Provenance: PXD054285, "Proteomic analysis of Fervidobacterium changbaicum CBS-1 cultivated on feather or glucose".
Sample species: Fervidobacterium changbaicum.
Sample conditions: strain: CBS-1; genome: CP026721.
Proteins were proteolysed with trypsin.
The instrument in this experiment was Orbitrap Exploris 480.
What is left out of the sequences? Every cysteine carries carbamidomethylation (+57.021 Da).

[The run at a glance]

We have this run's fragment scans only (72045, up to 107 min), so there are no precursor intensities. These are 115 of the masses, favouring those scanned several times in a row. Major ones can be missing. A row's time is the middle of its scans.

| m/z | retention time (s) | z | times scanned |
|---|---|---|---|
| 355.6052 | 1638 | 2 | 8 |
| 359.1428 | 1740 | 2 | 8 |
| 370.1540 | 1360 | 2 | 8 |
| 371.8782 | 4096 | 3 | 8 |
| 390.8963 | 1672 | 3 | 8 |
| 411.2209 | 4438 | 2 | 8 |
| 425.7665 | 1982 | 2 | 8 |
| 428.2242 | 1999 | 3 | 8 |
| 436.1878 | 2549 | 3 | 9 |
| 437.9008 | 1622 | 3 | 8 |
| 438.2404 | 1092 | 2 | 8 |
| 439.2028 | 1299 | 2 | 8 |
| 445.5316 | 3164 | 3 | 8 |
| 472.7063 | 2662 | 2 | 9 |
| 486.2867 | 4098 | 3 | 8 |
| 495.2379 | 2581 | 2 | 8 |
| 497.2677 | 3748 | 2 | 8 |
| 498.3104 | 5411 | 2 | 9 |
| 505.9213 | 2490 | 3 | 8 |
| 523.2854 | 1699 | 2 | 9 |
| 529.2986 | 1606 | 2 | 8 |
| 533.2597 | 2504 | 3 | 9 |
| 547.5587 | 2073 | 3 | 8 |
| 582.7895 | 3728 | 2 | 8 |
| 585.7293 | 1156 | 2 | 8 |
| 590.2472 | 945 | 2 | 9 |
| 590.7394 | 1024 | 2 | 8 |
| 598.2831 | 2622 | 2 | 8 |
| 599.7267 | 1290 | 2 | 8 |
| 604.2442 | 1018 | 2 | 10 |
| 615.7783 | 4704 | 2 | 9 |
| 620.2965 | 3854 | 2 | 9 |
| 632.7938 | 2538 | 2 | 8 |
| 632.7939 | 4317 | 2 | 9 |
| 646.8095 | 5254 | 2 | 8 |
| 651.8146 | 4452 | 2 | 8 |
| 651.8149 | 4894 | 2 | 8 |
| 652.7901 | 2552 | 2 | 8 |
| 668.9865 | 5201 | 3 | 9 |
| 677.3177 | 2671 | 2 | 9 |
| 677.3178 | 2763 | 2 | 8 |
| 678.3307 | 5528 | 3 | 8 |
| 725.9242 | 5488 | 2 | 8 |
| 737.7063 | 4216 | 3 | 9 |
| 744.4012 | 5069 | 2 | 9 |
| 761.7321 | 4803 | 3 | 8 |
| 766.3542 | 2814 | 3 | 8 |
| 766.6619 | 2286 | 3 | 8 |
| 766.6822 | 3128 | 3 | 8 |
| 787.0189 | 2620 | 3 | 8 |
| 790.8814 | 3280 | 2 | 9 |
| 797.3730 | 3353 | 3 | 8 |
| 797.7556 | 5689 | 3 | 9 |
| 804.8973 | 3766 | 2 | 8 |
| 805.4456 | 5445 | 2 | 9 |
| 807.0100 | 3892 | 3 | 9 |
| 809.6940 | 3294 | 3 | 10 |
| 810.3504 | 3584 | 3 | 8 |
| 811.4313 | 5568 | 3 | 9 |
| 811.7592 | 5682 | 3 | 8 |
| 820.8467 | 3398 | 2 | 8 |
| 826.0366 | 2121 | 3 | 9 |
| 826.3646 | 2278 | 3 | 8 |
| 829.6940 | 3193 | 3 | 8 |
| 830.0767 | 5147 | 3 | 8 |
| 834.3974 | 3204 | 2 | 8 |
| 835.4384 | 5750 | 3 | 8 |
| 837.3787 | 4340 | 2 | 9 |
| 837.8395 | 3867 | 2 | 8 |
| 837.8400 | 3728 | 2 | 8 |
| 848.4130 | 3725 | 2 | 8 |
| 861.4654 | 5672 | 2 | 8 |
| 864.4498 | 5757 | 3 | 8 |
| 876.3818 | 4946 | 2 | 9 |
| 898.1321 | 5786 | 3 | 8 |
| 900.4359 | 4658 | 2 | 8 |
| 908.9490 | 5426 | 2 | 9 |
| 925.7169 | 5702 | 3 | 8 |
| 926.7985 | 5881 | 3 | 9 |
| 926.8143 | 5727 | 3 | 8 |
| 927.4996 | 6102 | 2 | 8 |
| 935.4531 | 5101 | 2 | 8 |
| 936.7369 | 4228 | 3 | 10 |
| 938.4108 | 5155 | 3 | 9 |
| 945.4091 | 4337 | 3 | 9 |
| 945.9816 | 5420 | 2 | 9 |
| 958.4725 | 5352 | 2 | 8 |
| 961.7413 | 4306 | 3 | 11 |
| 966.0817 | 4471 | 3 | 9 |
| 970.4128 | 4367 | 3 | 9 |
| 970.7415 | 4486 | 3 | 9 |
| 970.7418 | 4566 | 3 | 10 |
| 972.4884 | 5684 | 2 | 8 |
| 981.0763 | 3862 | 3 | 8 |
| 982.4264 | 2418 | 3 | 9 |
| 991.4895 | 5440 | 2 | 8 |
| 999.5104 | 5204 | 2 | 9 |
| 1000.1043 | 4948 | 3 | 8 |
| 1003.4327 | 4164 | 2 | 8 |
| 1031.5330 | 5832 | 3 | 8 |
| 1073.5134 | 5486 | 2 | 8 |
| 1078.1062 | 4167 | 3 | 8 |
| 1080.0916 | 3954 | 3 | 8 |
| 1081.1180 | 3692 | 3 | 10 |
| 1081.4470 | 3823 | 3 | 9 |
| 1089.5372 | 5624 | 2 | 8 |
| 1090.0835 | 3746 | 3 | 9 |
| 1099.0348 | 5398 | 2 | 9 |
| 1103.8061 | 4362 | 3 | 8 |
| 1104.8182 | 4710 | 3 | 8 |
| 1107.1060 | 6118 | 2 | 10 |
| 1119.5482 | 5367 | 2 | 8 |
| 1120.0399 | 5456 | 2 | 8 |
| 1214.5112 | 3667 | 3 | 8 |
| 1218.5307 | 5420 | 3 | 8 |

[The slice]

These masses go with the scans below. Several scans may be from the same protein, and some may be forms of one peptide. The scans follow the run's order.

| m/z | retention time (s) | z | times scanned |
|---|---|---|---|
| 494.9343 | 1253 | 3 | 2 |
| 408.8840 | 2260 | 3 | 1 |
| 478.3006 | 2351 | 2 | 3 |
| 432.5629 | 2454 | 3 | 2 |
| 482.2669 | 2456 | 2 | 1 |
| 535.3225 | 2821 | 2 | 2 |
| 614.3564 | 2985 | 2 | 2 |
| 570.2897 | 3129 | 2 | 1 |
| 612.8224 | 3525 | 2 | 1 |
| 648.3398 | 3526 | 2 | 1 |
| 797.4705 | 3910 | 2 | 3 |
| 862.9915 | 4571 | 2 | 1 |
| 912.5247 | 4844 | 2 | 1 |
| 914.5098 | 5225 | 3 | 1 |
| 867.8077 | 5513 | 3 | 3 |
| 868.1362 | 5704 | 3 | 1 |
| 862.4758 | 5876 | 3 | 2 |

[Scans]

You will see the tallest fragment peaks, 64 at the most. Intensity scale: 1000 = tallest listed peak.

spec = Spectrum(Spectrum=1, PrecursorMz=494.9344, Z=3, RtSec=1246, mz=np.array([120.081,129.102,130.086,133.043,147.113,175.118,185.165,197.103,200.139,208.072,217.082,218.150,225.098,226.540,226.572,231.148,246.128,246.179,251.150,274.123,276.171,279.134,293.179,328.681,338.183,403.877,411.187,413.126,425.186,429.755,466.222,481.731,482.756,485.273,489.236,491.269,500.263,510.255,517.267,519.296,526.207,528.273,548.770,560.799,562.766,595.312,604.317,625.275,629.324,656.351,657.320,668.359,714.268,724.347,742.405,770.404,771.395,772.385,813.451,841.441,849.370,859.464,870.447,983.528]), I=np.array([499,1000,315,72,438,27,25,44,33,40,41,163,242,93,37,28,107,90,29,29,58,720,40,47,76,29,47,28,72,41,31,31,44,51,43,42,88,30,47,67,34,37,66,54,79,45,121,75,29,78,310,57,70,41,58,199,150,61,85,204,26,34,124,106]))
Fragment matches: immonium F (120.08), y1-H2O (129.10), y1-NH3 (130.09), immonium C(cam) (133.04), y1 (147.11), y2 (246.18), b2 (276.17), y5++ (328.68), internal-SHI (338.18), internal-DHC (413.13), b8++ (482.76), b4 (500.26), y4 (519.30), internal-DHCI (526.21), y9++ (560.80), b9++ (562.77), y10-H2O++ (595.31), y10++ (604.32), y5 (656.35), y11++ (668.36), y6 (771.40), y7 (870.45), y8 (983.53)
Best match: FKSHIVDHCIVK
Confidence: confident, 99%
Source protein: Amidohydrolase (CBS1_09760, A0ABX5QU55)

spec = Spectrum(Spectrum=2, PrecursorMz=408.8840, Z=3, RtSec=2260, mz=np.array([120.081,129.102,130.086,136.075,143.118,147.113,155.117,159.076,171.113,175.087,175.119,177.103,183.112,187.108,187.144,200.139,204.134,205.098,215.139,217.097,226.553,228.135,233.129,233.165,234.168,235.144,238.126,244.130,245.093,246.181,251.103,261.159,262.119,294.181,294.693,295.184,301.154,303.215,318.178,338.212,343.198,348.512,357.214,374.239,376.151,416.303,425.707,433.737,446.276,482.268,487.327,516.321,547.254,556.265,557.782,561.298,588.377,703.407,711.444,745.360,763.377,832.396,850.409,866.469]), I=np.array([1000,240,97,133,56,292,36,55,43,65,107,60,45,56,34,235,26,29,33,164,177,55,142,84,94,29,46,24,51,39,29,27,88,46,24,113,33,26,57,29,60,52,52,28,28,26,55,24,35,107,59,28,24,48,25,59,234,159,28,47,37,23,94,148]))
Fragment matches: immonium F (120.08), immonium Y (136.08), y1 (175.12), y3-NH3++ (200.14), b2-NH3 (245.09), b2 (262.12), y5++ (294.69), y2 (303.22), y6-H2O++ (343.20), internal-PYD (376.15), y3 (416.30), y7++ (433.74), y8++ (482.27), y4 (487.33), y5 (588.38), y6 (703.41), y7 (866.47)
Best match: FNPYDTAIKR
Confidence: confident, 99%
Source protein: Amidohydrolase (CBS1_09760, A0ABX5QU55)

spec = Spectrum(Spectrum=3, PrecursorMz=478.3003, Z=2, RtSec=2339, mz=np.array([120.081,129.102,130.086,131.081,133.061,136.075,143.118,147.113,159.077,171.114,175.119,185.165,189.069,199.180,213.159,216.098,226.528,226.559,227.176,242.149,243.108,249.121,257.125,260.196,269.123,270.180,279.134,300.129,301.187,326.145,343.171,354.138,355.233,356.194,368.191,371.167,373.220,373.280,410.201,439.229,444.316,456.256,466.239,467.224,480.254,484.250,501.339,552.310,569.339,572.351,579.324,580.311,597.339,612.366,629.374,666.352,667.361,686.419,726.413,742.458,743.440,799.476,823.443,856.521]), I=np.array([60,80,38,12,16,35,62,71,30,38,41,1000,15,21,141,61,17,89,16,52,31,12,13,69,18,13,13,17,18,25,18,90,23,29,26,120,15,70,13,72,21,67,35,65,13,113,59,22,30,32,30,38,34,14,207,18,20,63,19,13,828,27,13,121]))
Fragment matches: y1-H2O (129.10), y1-NH3 (130.09), internal-IG-CO (143.12), y1 (147.11), internal-IG (171.11), a2 (185.17), internal-IL-CO (199.18), b2 (213.16), internal-IL (227.18), internal-GAI (242.15), internal-GGQ (243.11), internal-QGA (257.13), y2 (260.20), b3 (270.18), internal-GGQG (300.13), internal-GAIL (355.23), internal-IGGQ (356.19), y3 (373.28), y4 (444.32), y5 (501.34), y6-NH3 (612.37), y7 (686.42), y8-NH3 (726.41), y8 (743.44), y9 (856.52)
Best match: VIGGQGAILK
Confidence: confident, 99%
Source protein: Amidohydrolase (CBS1_09760, A0ABX5QU55)

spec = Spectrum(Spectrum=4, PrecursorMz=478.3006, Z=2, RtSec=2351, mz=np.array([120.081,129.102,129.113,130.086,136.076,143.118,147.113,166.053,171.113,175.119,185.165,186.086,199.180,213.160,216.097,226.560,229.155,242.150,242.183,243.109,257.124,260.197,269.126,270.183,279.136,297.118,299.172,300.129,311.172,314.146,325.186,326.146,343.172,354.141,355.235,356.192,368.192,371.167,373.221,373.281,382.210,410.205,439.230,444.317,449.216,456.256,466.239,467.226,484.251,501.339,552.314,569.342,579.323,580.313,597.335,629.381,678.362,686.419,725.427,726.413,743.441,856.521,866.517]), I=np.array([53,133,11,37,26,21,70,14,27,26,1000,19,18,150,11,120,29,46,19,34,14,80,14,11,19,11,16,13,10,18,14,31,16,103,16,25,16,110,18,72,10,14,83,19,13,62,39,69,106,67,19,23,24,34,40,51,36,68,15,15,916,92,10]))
Same precursor as scan 3 and at about the same time. Shared peaks include scan 3's y1, y2, y3, y4, y5, y7, y8 and y9.
Fragment matches: y1-H2O (129.10), y1-NH3 (130.09), internal-IG-CO (143.12), y1 (147.11), internal-IG (171.11), a2 (185.17), internal-GQ (186.09), b2 (213.16), internal-GAI (242.15), a3 (242.18), internal-GGQ (243.11), internal-QGA (257.12), y2 (260.20), b3 (270.18), internal-GGQG (300.13), internal-GQGA (314.15), internal-GAIL (355.24), internal-IGGQ (356.19), y3 (373.28), y4 (444.32), y5 (501.34), y7 (686.42), y8-NH3 (726.41), y8 (743.44), y9 (856.52)
Best match: VIGGQGAILK
Confidence: confident, 99%
Source protein: Amidohydrolase (CBS1_09760, A0ABX5QU55)

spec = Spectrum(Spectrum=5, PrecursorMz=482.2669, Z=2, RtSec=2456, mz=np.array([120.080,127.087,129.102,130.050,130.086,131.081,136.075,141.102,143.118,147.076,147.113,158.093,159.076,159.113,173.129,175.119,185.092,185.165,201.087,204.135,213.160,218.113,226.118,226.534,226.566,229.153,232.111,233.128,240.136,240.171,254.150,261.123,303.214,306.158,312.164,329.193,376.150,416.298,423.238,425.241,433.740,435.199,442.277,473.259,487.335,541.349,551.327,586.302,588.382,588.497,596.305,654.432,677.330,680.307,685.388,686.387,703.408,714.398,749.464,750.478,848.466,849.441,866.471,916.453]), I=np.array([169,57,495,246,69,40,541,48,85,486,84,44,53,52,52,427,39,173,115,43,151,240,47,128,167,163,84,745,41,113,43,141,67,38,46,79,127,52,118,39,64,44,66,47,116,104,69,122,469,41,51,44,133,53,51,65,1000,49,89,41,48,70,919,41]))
Relative to scan 2, this peptide measures about 261.11 Da lighter. Shared peaks include scan 2's y1, y2, y3, y4, y5, y6, y7 and y7++.
Fragment matches: immonium Y (136.08), y1-NH3 (158.09), y1 (175.12), a2 (233.13), b2 (261.12), y2 (303.21), b3 (376.15), y3 (416.30), y7++ (433.74), parent-H2O++ (473.26), y4 (487.34), y5 (588.38), y6-NH3 (686.39), y6 (703.41), y7-H2O (848.47), y7-NH3 (849.44), y7 (866.47)
Best match: PYDTAIKR
Confidence: confident, 99%
Source protein: Amidohydrolase (CBS1_09760, A0ABX5QU55)

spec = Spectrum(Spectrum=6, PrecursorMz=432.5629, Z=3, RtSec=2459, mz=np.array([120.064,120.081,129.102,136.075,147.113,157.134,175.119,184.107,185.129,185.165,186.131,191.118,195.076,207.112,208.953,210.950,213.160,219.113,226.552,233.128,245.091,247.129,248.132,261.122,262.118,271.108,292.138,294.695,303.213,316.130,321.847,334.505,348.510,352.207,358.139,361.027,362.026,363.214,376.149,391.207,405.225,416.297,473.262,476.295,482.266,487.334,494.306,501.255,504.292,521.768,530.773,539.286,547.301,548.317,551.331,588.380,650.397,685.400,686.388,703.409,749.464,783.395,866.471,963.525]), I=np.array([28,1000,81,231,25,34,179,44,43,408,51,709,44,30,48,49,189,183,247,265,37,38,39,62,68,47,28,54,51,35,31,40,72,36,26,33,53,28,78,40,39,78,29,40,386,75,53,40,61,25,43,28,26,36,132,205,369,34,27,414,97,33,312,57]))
Against scan 2, this peptide measures about 71.04 Da heavier. Shared peaks include that scan's y2, y3, y4, y5, y5++, y6, y7 and y8++.
Fragment matches: immonium F (120.08), immonium Y (136.08), internal-AI-CO (157.13), y1 (175.12), internal-AI (185.13), a2 (191.12), b2 (219.11), internal-PY-CO (233.13), internal-PY (261.12), internal-FN (262.12), y5++ (294.70), y2 (303.21), b3-NH3 (316.13), y8+++ (321.85), y6++ (352.21), internal-PYD (376.15), y3 (416.30), y8-H2O++ (473.26), y8++ (482.27), y4 (487.33), y9-NH3++ (530.77), y9++ (539.29), y5 (588.38), y6-H2O (685.40), y6-NH3 (686.39), y6 (703.41), y7 (866.47), y8 (963.53)
Best match: AFNPYDTAIKR
Confidence: confident, 99%
Source protein: Amidohydrolase (CBS1_09760, A0ABX5QU55)

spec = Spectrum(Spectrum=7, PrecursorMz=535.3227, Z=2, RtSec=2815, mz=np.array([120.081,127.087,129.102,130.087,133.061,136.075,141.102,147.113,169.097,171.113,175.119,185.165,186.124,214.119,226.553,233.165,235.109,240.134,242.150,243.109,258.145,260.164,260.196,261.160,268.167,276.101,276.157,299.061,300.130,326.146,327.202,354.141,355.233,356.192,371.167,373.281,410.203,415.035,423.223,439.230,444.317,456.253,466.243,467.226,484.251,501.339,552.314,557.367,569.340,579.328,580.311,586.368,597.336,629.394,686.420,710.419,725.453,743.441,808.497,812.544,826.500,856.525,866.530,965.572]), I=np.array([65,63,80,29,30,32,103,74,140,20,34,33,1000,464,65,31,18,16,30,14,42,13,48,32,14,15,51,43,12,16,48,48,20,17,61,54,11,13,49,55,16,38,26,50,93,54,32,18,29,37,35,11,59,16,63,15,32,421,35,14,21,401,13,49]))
Compared with scan 4, the neutral mass is about 114.04 Da heavier. The peaks in common include scan 4's y1, y2, y3, y4, y5, y7, y8 and y9. Shifted by that mass: that scan's b2 to 327.20 (b3 here).
Fragment matches: y1-H2O (129.10), y1-NH3 (130.09), y1 (147.11), internal-IG (171.11), a2 (186.12), b2 (214.12), internal-GAI (242.15), internal-GGQ (243.11), y2 (260.20), internal-GGQG (300.13), b3 (327.20), internal-GAIL (355.23), internal-IGGQ (356.19), y3 (373.28), y4 (444.32), y5 (501.34), y6 (629.39), y7 (686.42), y8 (743.44), y9 (856.53)
Best match: NVIGGQGAILK
Confidence: confident, 99%
Source protein: Amidohydrolase (CBS1_09760, A0ABX5QU55)

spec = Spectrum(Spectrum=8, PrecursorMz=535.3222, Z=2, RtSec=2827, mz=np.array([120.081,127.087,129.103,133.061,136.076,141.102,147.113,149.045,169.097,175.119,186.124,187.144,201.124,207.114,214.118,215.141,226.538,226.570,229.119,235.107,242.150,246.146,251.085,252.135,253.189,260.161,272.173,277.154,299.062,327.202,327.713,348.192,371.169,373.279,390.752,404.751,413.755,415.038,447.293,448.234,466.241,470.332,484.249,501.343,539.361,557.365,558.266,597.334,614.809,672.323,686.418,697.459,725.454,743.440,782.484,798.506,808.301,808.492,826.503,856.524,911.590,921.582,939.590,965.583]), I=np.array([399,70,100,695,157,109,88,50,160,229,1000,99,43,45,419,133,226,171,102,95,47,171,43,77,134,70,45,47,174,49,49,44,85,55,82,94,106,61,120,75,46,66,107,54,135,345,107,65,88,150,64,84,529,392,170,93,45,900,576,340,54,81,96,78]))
The same precursor as scan 7 and at about the same time. Recurring here: scan 7's b2, b3, y1, y3, y5, y7, y8 and y9.
Fragment matches: y1-H2O (129.10), y1 (147.11), a2 (186.12), b2 (214.12), internal-GAI (242.15), b3 (327.20), y3 (373.28), y5 (501.34), y7 (686.42), y8 (743.44), y9 (856.52)
Best match: NVIGGQGAILK
Confidence: confident, 99%
Source protein: Amidohydrolase (CBS1_09760, A0ABX5QU55)

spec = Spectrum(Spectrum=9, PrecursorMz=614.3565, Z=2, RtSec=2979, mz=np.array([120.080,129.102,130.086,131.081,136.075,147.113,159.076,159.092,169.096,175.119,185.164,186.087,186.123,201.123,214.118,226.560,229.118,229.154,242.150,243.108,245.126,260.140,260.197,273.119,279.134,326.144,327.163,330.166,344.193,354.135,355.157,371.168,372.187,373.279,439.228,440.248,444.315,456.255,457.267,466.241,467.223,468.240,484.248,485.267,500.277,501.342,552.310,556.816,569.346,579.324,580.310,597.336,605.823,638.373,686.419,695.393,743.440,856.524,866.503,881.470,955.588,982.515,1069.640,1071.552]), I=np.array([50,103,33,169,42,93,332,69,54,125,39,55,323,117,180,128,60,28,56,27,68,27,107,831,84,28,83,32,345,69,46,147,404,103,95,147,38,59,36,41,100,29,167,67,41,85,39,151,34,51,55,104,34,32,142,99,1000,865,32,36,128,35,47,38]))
Against scan 7, the neutral mass is about 158.07 Da heavier. The peaks in common include that scan's y1, y2, y3, y4, y5, y7, y8 and y9. Moved by the same mass: scan 7's b2 to 372.19 (b4 here), b3 to 485.27 (b5 here).
Fragment matches: y1-H2O (129.10), y1-NH3 (130.09), a2 (131.08), y1 (147.11), b2 (159.08), internal-AN (186.09), internal-NV-CO (186.12), internal-NV (214.12), internal-GAI (242.15), internal-GGQ (243.11), a3 (245.13), y2 (260.20), b3 (273.12), a4 (344.19), b4-NH3 (355.16), b4 (372.19), y3 (373.28), y4 (444.32), b5-NH3 (468.24), b5 (485.27), y5 (501.34), y7 (686.42), y8 (743.44), y9 (856.52), y10 (955.59), y11 (1069.64)
Best match: SANVIGGQGAILK
Confidence: confident, 99%
Source protein: Amidohydrolase (CBS1_09760, A0ABX5QU55)

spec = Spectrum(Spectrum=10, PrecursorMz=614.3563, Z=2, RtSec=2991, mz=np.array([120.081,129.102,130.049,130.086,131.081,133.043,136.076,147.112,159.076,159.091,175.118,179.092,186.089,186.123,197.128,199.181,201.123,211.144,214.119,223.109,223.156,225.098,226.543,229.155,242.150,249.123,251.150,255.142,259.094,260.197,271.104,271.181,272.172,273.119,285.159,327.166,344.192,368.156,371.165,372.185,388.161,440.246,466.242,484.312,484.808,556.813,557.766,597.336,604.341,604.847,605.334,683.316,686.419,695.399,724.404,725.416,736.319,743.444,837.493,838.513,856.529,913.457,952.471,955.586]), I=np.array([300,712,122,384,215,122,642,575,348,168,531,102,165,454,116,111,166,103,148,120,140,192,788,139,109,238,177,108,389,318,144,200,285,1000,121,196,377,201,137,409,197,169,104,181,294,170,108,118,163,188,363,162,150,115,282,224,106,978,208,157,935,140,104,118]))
The same precursor as scan 9 and at about the same time. The peaks in common include scan 9's b3, b4, y1, y2, y7, y8, y9 and y10.
Fragment matches: y1-H2O (129.10), y1-NH3 (130.09), a2 (131.08), y1 (147.11), b2 (159.08), internal-GAI (242.15), y2 (260.20), b3 (273.12), a4 (344.19), b4 (372.19), y5-NH3 (484.31), y7 (686.42), y8 (743.44), y9 (856.53), y10 (955.59)
Best match: SANVIGGQGAILK
Confidence: confident, 99%
Source protein: Amidohydrolase (CBS1_09760, A0ABX5QU55)

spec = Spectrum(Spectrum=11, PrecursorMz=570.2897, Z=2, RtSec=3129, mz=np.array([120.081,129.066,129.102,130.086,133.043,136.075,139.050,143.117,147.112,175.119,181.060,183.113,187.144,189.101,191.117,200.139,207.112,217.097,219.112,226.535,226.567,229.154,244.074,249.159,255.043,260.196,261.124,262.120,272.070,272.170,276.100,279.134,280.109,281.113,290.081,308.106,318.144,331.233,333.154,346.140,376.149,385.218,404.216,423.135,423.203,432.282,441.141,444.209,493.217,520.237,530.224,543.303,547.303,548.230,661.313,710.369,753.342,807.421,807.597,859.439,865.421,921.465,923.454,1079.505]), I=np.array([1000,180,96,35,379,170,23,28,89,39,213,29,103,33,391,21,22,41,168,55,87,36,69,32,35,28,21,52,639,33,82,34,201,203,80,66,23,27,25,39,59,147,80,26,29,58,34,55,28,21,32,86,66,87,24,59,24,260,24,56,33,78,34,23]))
Compared with scan 6, the neutral mass is about 156.10 Da lighter. The peaks in common include scan 6's b2. Moved by the same mass: scan 6's y2 to 147.11 (y1 here), y3 to 260.20 (y2 here), y4 to 331.23 (y3 here), y5 to 432.28 (y4 here), y6 to 547.30 (y5 here).
Fragment matches: immonium F (120.08), y1-H2O (129.10), y1-NH3 (130.09), immonium Y (136.08), y1 (147.11), a2 (191.12), b2 (219.11), y2 (260.20), y3 (331.23), b3 (333.15), internal-PYD (376.15), y7++ (404.22), y4 (432.28), y5 (547.30), internal-PYDTA (548.23), internal-PYDTAI (661.31), y6 (710.37), y7 (807.42), y8 (921.47)
Best match: AFNPYDTAIK
Confidence: confident, 99%
Source protein: Amidohydrolase (CBS1_09760, A0ABX5QU55)

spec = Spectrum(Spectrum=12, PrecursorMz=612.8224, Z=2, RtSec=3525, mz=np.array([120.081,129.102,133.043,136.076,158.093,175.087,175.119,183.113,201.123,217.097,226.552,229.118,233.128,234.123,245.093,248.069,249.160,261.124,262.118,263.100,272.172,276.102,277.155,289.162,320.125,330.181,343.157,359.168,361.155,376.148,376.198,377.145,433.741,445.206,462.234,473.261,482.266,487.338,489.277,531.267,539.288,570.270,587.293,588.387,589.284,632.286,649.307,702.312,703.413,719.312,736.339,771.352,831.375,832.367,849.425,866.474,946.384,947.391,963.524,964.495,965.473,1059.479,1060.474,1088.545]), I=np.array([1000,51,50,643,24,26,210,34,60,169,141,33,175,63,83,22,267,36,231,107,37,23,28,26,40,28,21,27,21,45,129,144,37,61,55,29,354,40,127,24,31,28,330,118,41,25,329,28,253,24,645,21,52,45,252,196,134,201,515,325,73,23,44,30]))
The same neutral mass as scan 2, in a different charge state, but 21 min later. The peaks in common include that scan's b2, y1, y4, y5, y6, y7, y7++ and y8++.
Fragment matches: immonium F (120.08), immonium Y (136.08), y1-NH3 (158.09), y1 (175.12), internal-PY-CO (233.13), a2 (234.12), b2-NH3 (245.09), internal-PY (261.12), b2 (262.12), b3 (359.17), internal-PYD (376.15), y7++ (433.74), y8-H2O++ (473.26), y8++ (482.27), y4 (487.34), y9++ (539.29), y5 (588.39), y6 (703.41), y7 (866.47), y8 (963.52)
Best match: FNPYDTAIKR
Confidence: confident, 99%
Source protein: Amidohydrolase (CBS1_09760, A0ABX5QU55)

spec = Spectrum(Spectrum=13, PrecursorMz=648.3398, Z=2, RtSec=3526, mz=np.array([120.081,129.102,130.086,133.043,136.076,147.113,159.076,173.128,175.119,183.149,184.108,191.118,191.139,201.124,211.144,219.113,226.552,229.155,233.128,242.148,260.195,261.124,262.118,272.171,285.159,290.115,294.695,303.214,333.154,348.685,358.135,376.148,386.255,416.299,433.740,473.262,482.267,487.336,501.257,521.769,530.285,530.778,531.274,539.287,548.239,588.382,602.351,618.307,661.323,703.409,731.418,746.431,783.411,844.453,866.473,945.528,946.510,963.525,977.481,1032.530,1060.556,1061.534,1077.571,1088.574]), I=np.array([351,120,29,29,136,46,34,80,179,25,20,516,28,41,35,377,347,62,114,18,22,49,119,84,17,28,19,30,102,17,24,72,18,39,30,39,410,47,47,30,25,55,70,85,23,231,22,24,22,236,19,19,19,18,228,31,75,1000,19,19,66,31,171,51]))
The same neutral mass as scan 6, in a different charge state, but 18 min later. Recurring here: that scan's y4, y5, y5++, y6, y7, y8, y8++ and y9++.
Fragment matches: immonium F (120.08), immonium Y (136.08), y1 (175.12), a2 (191.12), b2 (219.11), internal-PY-CO (233.13), internal-PY (261.12), internal-FN (262.12), y5++ (294.70), y2 (303.21), b3 (333.15), internal-PYD (376.15), y3 (416.30), y7++ (433.74), y8-H2O++ (473.26), y8++ (482.27), y4 (487.34), y9-H2O++ (530.29), y9-NH3++ (530.78), y9++ (539.29), internal-PYDTA (548.24), y5 (588.38), internal-PYDTAI (661.32), y6 (703.41), y7 (866.47), y8 (963.53), y9 (1077.57)
Best match: AFNPYDTAIKR
Confidence: confident, 99%
Source protein: Amidohydrolase (CBS1_09760, A0ABX5QU55)

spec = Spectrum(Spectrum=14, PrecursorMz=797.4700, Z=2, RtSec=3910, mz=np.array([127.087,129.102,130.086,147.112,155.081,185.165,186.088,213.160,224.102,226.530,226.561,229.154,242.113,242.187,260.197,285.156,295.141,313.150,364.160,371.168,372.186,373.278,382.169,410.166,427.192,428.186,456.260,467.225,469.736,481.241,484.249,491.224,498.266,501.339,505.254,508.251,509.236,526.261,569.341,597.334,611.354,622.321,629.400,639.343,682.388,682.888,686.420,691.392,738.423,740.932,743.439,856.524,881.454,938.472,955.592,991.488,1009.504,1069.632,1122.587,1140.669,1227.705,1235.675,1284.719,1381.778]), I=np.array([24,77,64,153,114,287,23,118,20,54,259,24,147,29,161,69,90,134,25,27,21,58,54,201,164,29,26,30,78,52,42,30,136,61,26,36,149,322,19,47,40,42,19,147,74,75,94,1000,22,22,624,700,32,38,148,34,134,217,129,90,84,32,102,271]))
Compared with scan 9, the neutral mass is about 366.23 Da heavier. Recurring here: scan 9's y2, y3, y5, y7, y8, y9, y10 and y11. Shifted by that mass: that scan's b3 to 639.34 (b7 here).
Fragment matches: internal-PG-CO (127.09), y1-H2O (129.10), y1-NH3 (130.09), y1 (147.11), internal-PG (155.08), a2 (185.17), internal-AN (186.09), b2 (213.16), internal-PGS-H2O (224.10), internal-PGS (242.11), y2-H2O (242.19), y2 (260.20), internal-ANV (285.16), internal-PGSA (313.15), internal-SANV (372.19), y3 (373.28), internal-PGSAN (427.19), y5 (501.34), internal-PGSANV (526.26), a7 (611.35), b7-NH3 (622.32), y6 (629.40), b7 (639.34), y15-H2O++ (682.39), y15-H2O++ iso1 (682.89), y7 (686.42), y15++ (691.39), y16++ (740.93), y8 (743.44), y9 (856.52), y10 (955.59), y11 (1069.63), y12 (1140.67), y13 (1227.71), y14 (1284.72), y15 (1381.78)
Best match: IVPGSANVIGGQGAILK
Confidence: confident, 99%
Source protein: Amidohydrolase (CBS1_09760, A0ABX5QU55)

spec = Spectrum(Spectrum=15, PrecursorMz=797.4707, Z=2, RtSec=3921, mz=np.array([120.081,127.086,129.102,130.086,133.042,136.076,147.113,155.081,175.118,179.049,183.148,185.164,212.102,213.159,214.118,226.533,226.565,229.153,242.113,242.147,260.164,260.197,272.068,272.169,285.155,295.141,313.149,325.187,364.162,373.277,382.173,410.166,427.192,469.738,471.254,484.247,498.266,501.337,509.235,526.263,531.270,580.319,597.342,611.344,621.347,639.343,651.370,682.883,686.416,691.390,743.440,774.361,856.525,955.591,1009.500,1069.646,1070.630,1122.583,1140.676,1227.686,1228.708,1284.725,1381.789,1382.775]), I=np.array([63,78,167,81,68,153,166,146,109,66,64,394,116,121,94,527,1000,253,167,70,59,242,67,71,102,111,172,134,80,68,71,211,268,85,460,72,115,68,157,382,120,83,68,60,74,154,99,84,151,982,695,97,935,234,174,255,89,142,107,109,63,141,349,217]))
Same precursor as scan 14 and at about the same time. Recurring here: scan 14's y9, y10, y11, y12, y13, y14, y15 and y15++.
Fragment matches: internal-PG-CO (127.09), y1-H2O (129.10), y1-NH3 (130.09), y1 (147.11), internal-PG (155.08), a2 (185.16), b2 (213.16), internal-NV (214.12), internal-PGS (242.11), internal-GAI (242.15), y2 (260.20), internal-ANV (285.16), internal-PGSA (313.15), y3 (373.28), internal-PGSAN (427.19), y5 (501.34), internal-PGSANV (526.26), b7 (639.34), y15-NH3++ (682.88), y7 (686.42), y15++ (691.39), y8 (743.44), y9 (856.53), y10 (955.59), y11 (1069.65), y12 (1140.68), y13 (1227.69), y14 (1284.73), y15 (1381.79)
Best match: IVPGSANVIGGQGAILK
Confidence: confident, 99%
Source protein: Amidohydrolase (CBS1_09760, A0ABX5QU55)

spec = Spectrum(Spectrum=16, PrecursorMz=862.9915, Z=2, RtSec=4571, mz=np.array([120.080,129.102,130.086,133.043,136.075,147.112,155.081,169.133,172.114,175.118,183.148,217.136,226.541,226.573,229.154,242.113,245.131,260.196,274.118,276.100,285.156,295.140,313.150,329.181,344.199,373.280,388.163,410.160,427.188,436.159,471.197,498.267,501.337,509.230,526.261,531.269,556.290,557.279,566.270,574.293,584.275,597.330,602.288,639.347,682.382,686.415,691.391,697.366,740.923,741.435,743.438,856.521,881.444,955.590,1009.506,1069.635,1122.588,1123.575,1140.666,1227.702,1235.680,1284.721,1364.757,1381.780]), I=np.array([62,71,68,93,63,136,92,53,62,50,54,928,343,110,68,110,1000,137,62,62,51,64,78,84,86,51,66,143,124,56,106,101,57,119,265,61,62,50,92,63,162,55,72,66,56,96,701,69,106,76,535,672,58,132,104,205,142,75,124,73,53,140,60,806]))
Relative to scan 15, the neutral mass is about 131.04 Da heavier. The peaks in common include scan 15's y9, y10, y11, y12, y13, y14, y15 and y15++. Moved by the same mass: scan 15's b2 to 344.20 (b3 here).
Fragment matches: y1-H2O (129.10), y1-NH3 (130.09), y1 (147.11), internal-PG (155.08), a2 (217.14), internal-PGS (242.11), b2 (245.13), y2 (260.20), internal-ANV (285.16), internal-PGSA (313.15), b3 (344.20), y3 (373.28), b5 (498.27), y5 (501.34), internal-PGSANV (526.26), y15-H2O++ (682.38), y7 (686.42), y15++ (691.39), y16++ (740.92), y8 (743.44), y9 (856.52), y10 (955.59), y11 (1069.64), y12 (1140.67), y13 (1227.70), y14 (1284.72), y15-NH3 (1364.76), y15 (1381.78)
Best match: MIVPGSANVIGGQGAILK
Confidence: confident, 99%
Source protein: Amidohydrolase (CBS1_09760, A0ABX5QU55)

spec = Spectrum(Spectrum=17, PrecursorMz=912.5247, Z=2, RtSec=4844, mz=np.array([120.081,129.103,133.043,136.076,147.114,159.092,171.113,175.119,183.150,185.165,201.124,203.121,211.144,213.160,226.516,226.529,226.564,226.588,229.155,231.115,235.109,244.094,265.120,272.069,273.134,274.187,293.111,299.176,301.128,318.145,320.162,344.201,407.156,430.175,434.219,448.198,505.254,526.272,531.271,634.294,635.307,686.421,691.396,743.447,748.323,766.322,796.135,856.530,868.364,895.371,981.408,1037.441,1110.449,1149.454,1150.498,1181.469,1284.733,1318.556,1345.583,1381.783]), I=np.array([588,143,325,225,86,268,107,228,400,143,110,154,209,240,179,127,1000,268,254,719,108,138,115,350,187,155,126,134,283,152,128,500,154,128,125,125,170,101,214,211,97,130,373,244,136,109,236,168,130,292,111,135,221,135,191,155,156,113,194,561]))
Against scan 16, this peptide measures about 99.07 Da heavier. Shared peaks include that scan's y1, y7, y8, y9, y14, y15 and y15++. Shifted by that mass: scan 16's b2 to 344.20 (b3 here).
Fragment matches: y1-H2O (129.10), y1 (147.11), a2 (203.12), b2 (231.12), b3 (344.20), y7 (686.42), y15++ (691.40), y8 (743.45), y9 (856.53), y14 (1284.73), y15 (1381.78)
Best match: VMIVPGSANVIGGQGAILK
Confidence: probable, 90%
Source protein: Amidohydrolase (CBS1_09760, A0ABX5QU55)

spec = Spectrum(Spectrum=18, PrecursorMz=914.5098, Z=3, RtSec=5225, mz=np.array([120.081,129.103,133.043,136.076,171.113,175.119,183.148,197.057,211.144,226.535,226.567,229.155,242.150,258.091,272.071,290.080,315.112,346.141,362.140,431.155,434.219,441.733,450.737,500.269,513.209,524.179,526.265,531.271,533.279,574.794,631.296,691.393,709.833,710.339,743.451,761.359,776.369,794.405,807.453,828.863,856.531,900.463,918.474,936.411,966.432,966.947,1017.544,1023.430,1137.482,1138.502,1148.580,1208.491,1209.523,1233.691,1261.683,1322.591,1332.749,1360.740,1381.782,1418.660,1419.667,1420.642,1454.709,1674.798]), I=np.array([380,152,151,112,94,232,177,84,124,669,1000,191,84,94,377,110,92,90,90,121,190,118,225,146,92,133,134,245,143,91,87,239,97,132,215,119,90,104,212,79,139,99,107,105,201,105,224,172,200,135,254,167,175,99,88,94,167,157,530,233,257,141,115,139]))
Against scan 17, this peptide measures about 917.47 Da heavier. The peaks in common include scan 17's y8, y9, y15 and y15++. Shifted by that mass: scan 17's b2 to 1148.58 (b11 here), b3 to 1261.68 (b12 here).
Fragment matches: immonium F (120.08), y1-H2O (129.10), internal-GAI (242.15), b9-H2O++ (450.74), b10-H2O++ (500.27), internal-PGSANV (526.27), b11++ (574.79), y15++ (691.39), y8 (743.45), y9 (856.53), b9-H2O (900.46), b9 (918.47), b10 (1017.54), b11 (1148.58), b12 (1261.68), a13 (1332.75), b13 (1360.74), y15 (1381.78)
Best match: RALNGGFTTVMIVPGSANVIGGQGAILK
Confidence: probable, 90%
Source protein: Amidohydrolase (CBS1_09760, A0ABX5QU55)

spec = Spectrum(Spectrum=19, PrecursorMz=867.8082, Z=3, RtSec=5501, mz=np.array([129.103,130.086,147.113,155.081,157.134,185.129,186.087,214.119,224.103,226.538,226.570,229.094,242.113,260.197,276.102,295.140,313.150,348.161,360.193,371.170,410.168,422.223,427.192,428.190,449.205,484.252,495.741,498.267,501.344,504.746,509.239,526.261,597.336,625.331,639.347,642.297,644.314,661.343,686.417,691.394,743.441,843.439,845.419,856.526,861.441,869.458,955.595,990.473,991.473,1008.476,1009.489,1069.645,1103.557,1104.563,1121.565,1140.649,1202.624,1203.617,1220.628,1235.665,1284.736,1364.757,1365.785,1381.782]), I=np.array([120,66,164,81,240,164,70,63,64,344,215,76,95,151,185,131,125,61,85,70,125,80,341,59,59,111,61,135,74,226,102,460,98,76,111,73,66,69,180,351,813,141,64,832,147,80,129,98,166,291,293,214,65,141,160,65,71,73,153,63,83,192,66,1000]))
Relative to scan 18, the neutral mass is about 140.10 Da lighter. Shared peaks include scan 18's y8, y9, y15 and y15++. Moved by the same mass: scan 18's b11 to 1008.48 (b10 here), b12 to 1121.57 (b11 here), b13 to 1220.63 (b12 here).
Fragment matches: y1-H2O (129.10), y1-NH3 (130.09), y1 (147.11), internal-PG (155.08), a2 (157.13), b2 (185.13), internal-AN (186.09), internal-NV (214.12), internal-PGS-H2O (224.10), internal-NGG (229.09), internal-PGS (242.11), y2 (260.20), internal-PGSA (313.15), internal-TVM(ox) (348.16), internal-VM(ox)I (360.19), internal-PGSAN (427.19), internal-TTVM(ox) (449.21), y5 (501.34), internal-PGSANV (526.26), b7-NH3 (644.31), y7 (686.42), y15++ (691.39), y8 (743.44), b9-H2O (843.44), y9 (856.53), b9 (861.44), y10 (955.60), b10-H2O (990.47), b10 (1008.48), y11 (1069.65), b11-H2O (1103.56), b11 (1121.57), b12-H2O (1202.62), b12-NH3 (1203.62), b12 (1220.63), y14 (1284.74), y15-NH3 (1364.76), y15 (1381.78)
Best match: ALNGGFTTVM(ox)IVPGSANVIGGQGAILK
Confidence: confident, 99%
Source protein: Amidohydrolase (CBS1_09760, A0ABX5QU55)

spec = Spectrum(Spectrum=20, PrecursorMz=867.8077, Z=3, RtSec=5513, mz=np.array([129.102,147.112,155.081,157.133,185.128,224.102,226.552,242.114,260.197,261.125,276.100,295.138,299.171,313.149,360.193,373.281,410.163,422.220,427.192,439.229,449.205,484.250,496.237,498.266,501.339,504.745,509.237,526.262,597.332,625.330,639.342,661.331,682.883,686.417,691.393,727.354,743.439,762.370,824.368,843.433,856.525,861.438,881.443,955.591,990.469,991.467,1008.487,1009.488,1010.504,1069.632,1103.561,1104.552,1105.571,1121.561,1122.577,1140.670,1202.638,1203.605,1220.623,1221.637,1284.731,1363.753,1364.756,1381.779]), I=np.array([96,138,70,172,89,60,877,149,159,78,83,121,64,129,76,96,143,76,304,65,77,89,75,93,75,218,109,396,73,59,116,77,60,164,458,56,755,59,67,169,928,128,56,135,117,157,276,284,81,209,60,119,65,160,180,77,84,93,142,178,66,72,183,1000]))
The same precursor as scan 19 and at about the same time. Shared peaks include scan 19's y7, y8, y9, y10, y11, y14, y15 and y15++.
Fragment matches: y1-H2O (129.10), y1 (147.11), internal-PG (155.08), a2 (157.13), b2 (185.13), internal-PGS-H2O (224.10), internal-PGS (242.11), y2 (260.20), internal-M(ox)I (261.13), b3 (299.17), internal-PGSA (313.15), internal-VM(ox)I (360.19), y3 (373.28), internal-PGSAN (427.19), internal-TTVM(ox) (449.21), y5 (501.34), internal-PGSANV (526.26), b7 (661.33), y15-NH3++ (682.88), y7 (686.42), y15++ (691.39), y8 (743.44), b8 (762.37), b9-H2O (843.43), y9 (856.53), b9 (861.44), y10 (955.59), b10-H2O (990.47), b10-NH3 (991.47), b10 (1008.49), b10 iso1 (1009.49), y11 (1069.63), b11-H2O (1103.56), b11-NH3 (1104.55), b11 (1121.56), y12 (1140.67), b12-H2O (1202.64), b12-NH3 (1203.61), b12 (1220.62), b12 iso1 (1221.64), y14 (1284.73), y15-H2O (1363.75), y15-NH3 (1364.76), y15 (1381.78)
Best match: ALNGGFTTVM(ox)IVPGSANVIGGQGAILK
Confidence: confident, 99%
Source protein: Amidohydrolase (CBS1_09760, A0ABX5QU55)

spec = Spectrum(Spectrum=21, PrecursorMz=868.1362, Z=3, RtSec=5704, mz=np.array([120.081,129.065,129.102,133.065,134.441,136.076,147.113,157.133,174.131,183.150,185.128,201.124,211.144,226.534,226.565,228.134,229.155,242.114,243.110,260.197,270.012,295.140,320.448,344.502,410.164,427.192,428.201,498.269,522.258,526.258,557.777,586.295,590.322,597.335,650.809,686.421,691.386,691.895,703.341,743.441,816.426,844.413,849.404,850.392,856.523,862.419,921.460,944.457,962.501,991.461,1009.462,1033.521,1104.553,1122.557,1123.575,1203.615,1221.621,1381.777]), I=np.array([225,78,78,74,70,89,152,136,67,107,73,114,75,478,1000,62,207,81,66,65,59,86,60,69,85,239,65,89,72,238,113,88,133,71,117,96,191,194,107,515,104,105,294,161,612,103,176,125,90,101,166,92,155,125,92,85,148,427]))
Relative to scan 19, this peptide measures about 0.98 Da heavier. The peaks in common include scan 19's b2, y1, y2, y7, y8, y9, y15 and y15++. Shifted by that mass: scan 19's b9 to 862.42, b10 to 1009.46, b11 to 1122.56, b12 to 1221.62.
Fragment matches: immonium F (120.08), y1-H2O (129.10), y1 (147.11), a2 (157.13), b2 (185.13), internal-IGG (228.13), internal-PGS (242.11), internal-GGQ (243.11), y2 (260.20), internal-PGSAN (427.19), internal-PGSANV (526.26), y7 (686.42), y15++ (691.39), y8 (743.44), b9-H2O (844.41), y9 (856.52), b9 (862.42), b10-H2O (991.46), b10 (1009.46), b11-H2O (1104.55), b11 (1122.56), b12-H2O (1203.62), b12 (1221.62), y15 (1381.78)
Best match: ALN(deam)GGFTTVM(ox)IVPGSANVIGGQGAILK
Confidence: likely, 80%
Source protein: Amidohydrolase (CBS1_09760, A0ABX5QU55), if the peptide is right

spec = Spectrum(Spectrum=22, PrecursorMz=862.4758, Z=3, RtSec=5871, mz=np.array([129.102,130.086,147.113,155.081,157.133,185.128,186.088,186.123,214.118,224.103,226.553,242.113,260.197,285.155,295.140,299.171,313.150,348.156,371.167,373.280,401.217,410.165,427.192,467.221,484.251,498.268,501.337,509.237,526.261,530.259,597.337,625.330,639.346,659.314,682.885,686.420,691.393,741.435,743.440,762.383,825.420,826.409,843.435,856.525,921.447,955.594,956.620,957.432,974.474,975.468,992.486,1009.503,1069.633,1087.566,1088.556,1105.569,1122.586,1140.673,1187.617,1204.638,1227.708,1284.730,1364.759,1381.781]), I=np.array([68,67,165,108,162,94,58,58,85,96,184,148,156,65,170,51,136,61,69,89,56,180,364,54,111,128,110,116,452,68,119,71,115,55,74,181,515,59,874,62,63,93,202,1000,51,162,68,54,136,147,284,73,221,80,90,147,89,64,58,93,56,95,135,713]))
Relative to scan 20, this peptide measures about 16.00 Da lighter. Shared peaks include that scan's y8, y9, y10, y11, y12, y14, y15 and y15++. Moved by the same mass: that scan's b10 to 992.49, b11 to 1105.57, b12 to 1204.64.
Fragment matches: y1-H2O (129.10), y1-NH3 (130.09), y1 (147.11), internal-PG (155.08), a2 (157.13), b2 (185.13), internal-AN (186.09), internal-NV-CO (186.12), internal-NV (214.12), internal-PGS-H2O (224.10), internal-PGS (242.11), y2 (260.20), internal-LNG (285.16), b3 (299.17), internal-PGSA (313.15), y3 (373.28), internal-PGSAN (427.19), y5 (501.34), internal-PGSANV (526.26), y15-NH3++ (682.89), y7 (686.42), y15++ (691.39), y8 (743.44), b8 (762.38), b9-H2O (843.44), y9 (856.53), y10 (955.59), b10-H2O (974.47), b10-NH3 (975.47), b10 (992.49), y11 (1069.63), b11-H2O (1087.57), b11 (1105.57), y12 (1140.67), b12-NH3 (1187.62), b12 (1204.64), y13 (1227.71), y14 (1284.73), y15-NH3 (1364.76), y15 (1381.78)
Best match: ALNGGFTTVMIVPGSANVIGGQGAILK
Confidence: confident, 99%
Source protein: Amidohydrolase (CBS1_09760, A0ABX5QU55)

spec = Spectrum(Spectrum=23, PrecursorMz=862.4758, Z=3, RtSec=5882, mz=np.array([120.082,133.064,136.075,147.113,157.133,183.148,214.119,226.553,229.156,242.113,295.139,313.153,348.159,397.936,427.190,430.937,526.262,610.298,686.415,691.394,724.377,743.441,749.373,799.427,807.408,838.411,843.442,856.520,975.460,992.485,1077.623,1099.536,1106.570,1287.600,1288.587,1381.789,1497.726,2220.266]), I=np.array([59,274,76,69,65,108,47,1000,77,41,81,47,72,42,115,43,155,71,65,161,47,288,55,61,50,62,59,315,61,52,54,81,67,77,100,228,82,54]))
Same precursor as scan 22 and at about the same time. Shared peaks include scan 22's b10, y1, y7, y8, y9, y15 and y15++.
Fragment matches: immonium F (120.08), y1 (147.11), a2 (157.13), internal-PGS (242.11), internal-PGSA (313.15), internal-PGSANV (526.26), y7 (686.42), y15++ (691.39), y8 (743.44), b9-H2O (843.44), y9 (856.52), b10-NH3 (975.46), b10 (992.49), y15 (1381.79)
Best match: ALNGGFTTVMIVPGSANVIGGQGAILK
Confidence: possible, 60%
Source protein: Amidohydrolase (CBS1_09760, A0ABX5QU55), if the peptide is right

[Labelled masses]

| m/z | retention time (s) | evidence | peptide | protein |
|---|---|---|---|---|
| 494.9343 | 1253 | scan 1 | FKSHIVDHCIVK | Amidohydrolase (A0ABX5QU55) |
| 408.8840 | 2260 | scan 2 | FNPYDTAIKR | Amidohydrolase (A0ABX5QU55) |
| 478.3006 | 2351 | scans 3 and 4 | VIGGQGAILK | Amidohydrolase (A0ABX5QU55) |
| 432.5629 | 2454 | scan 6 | AFNPYDTAIKR | Amidohydrolase (A0ABX5QU55) |
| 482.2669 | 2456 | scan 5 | PYDTAIKR | Amidohydrolase (A0ABX5QU55) |
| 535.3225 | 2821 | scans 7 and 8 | NVIGGQGAILK | Amidohydrolase (A0ABX5QU55) |
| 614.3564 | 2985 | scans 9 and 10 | SANVIGGQGAILK | Amidohydrolase (A0ABX5QU55) |
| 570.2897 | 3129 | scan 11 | AFNPYDTAIK | Amidohydrolase (A0ABX5QU55) |
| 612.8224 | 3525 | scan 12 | FNPYDTAIKR | Amidohydrolase (A0ABX5QU55) |
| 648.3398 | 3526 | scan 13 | AFNPYDTAIKR | Amidohydrolase (A0ABX5QU55) |
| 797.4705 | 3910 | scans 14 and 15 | IVPGSANVIGGQGAILK | Amidohydrolase (A0ABX5QU55) |
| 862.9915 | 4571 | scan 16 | MIVPGSANVIGGQGAILK | Amidohydrolase (A0ABX5QU55) |
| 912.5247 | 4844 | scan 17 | VMIVPGSANVIGGQGAILK | Amidohydrolase (A0ABX5QU55) |
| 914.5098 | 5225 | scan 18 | RALNGGFTTVMIVPGSANVIGGQGAILK | Amidohydrolase (A0ABX5QU55) |
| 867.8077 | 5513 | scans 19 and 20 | ALNGGFTTVM(ox)IVPGSANVIGGQGAILK | Amidohydrolase (A0ABX5QU55) |
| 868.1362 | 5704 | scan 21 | ALN(deam)GGFTTVM(ox)IVPGSANVIGGQGAILK (uncertain) | Amidohydrolase (A0ABX5QU55), if the peptide is right |
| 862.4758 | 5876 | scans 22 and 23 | ALNGGFTTVMIVPGSANVIGGQGAILK | Amidohydrolase (A0ABX5QU55) |

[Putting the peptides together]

- Scans 1, 2, 3, 4, 5, 6, 7, 8, 9, 10, 11, 12, 13, 14, 15, 16, 17, 18, 19, 20 and 22: 13 peptides of Amidohydrolase (CBS1_09760, A0ABX5QU55). These scans cover residues 93-142 of its 395 residues. Scans 21 and 23 may belong here too.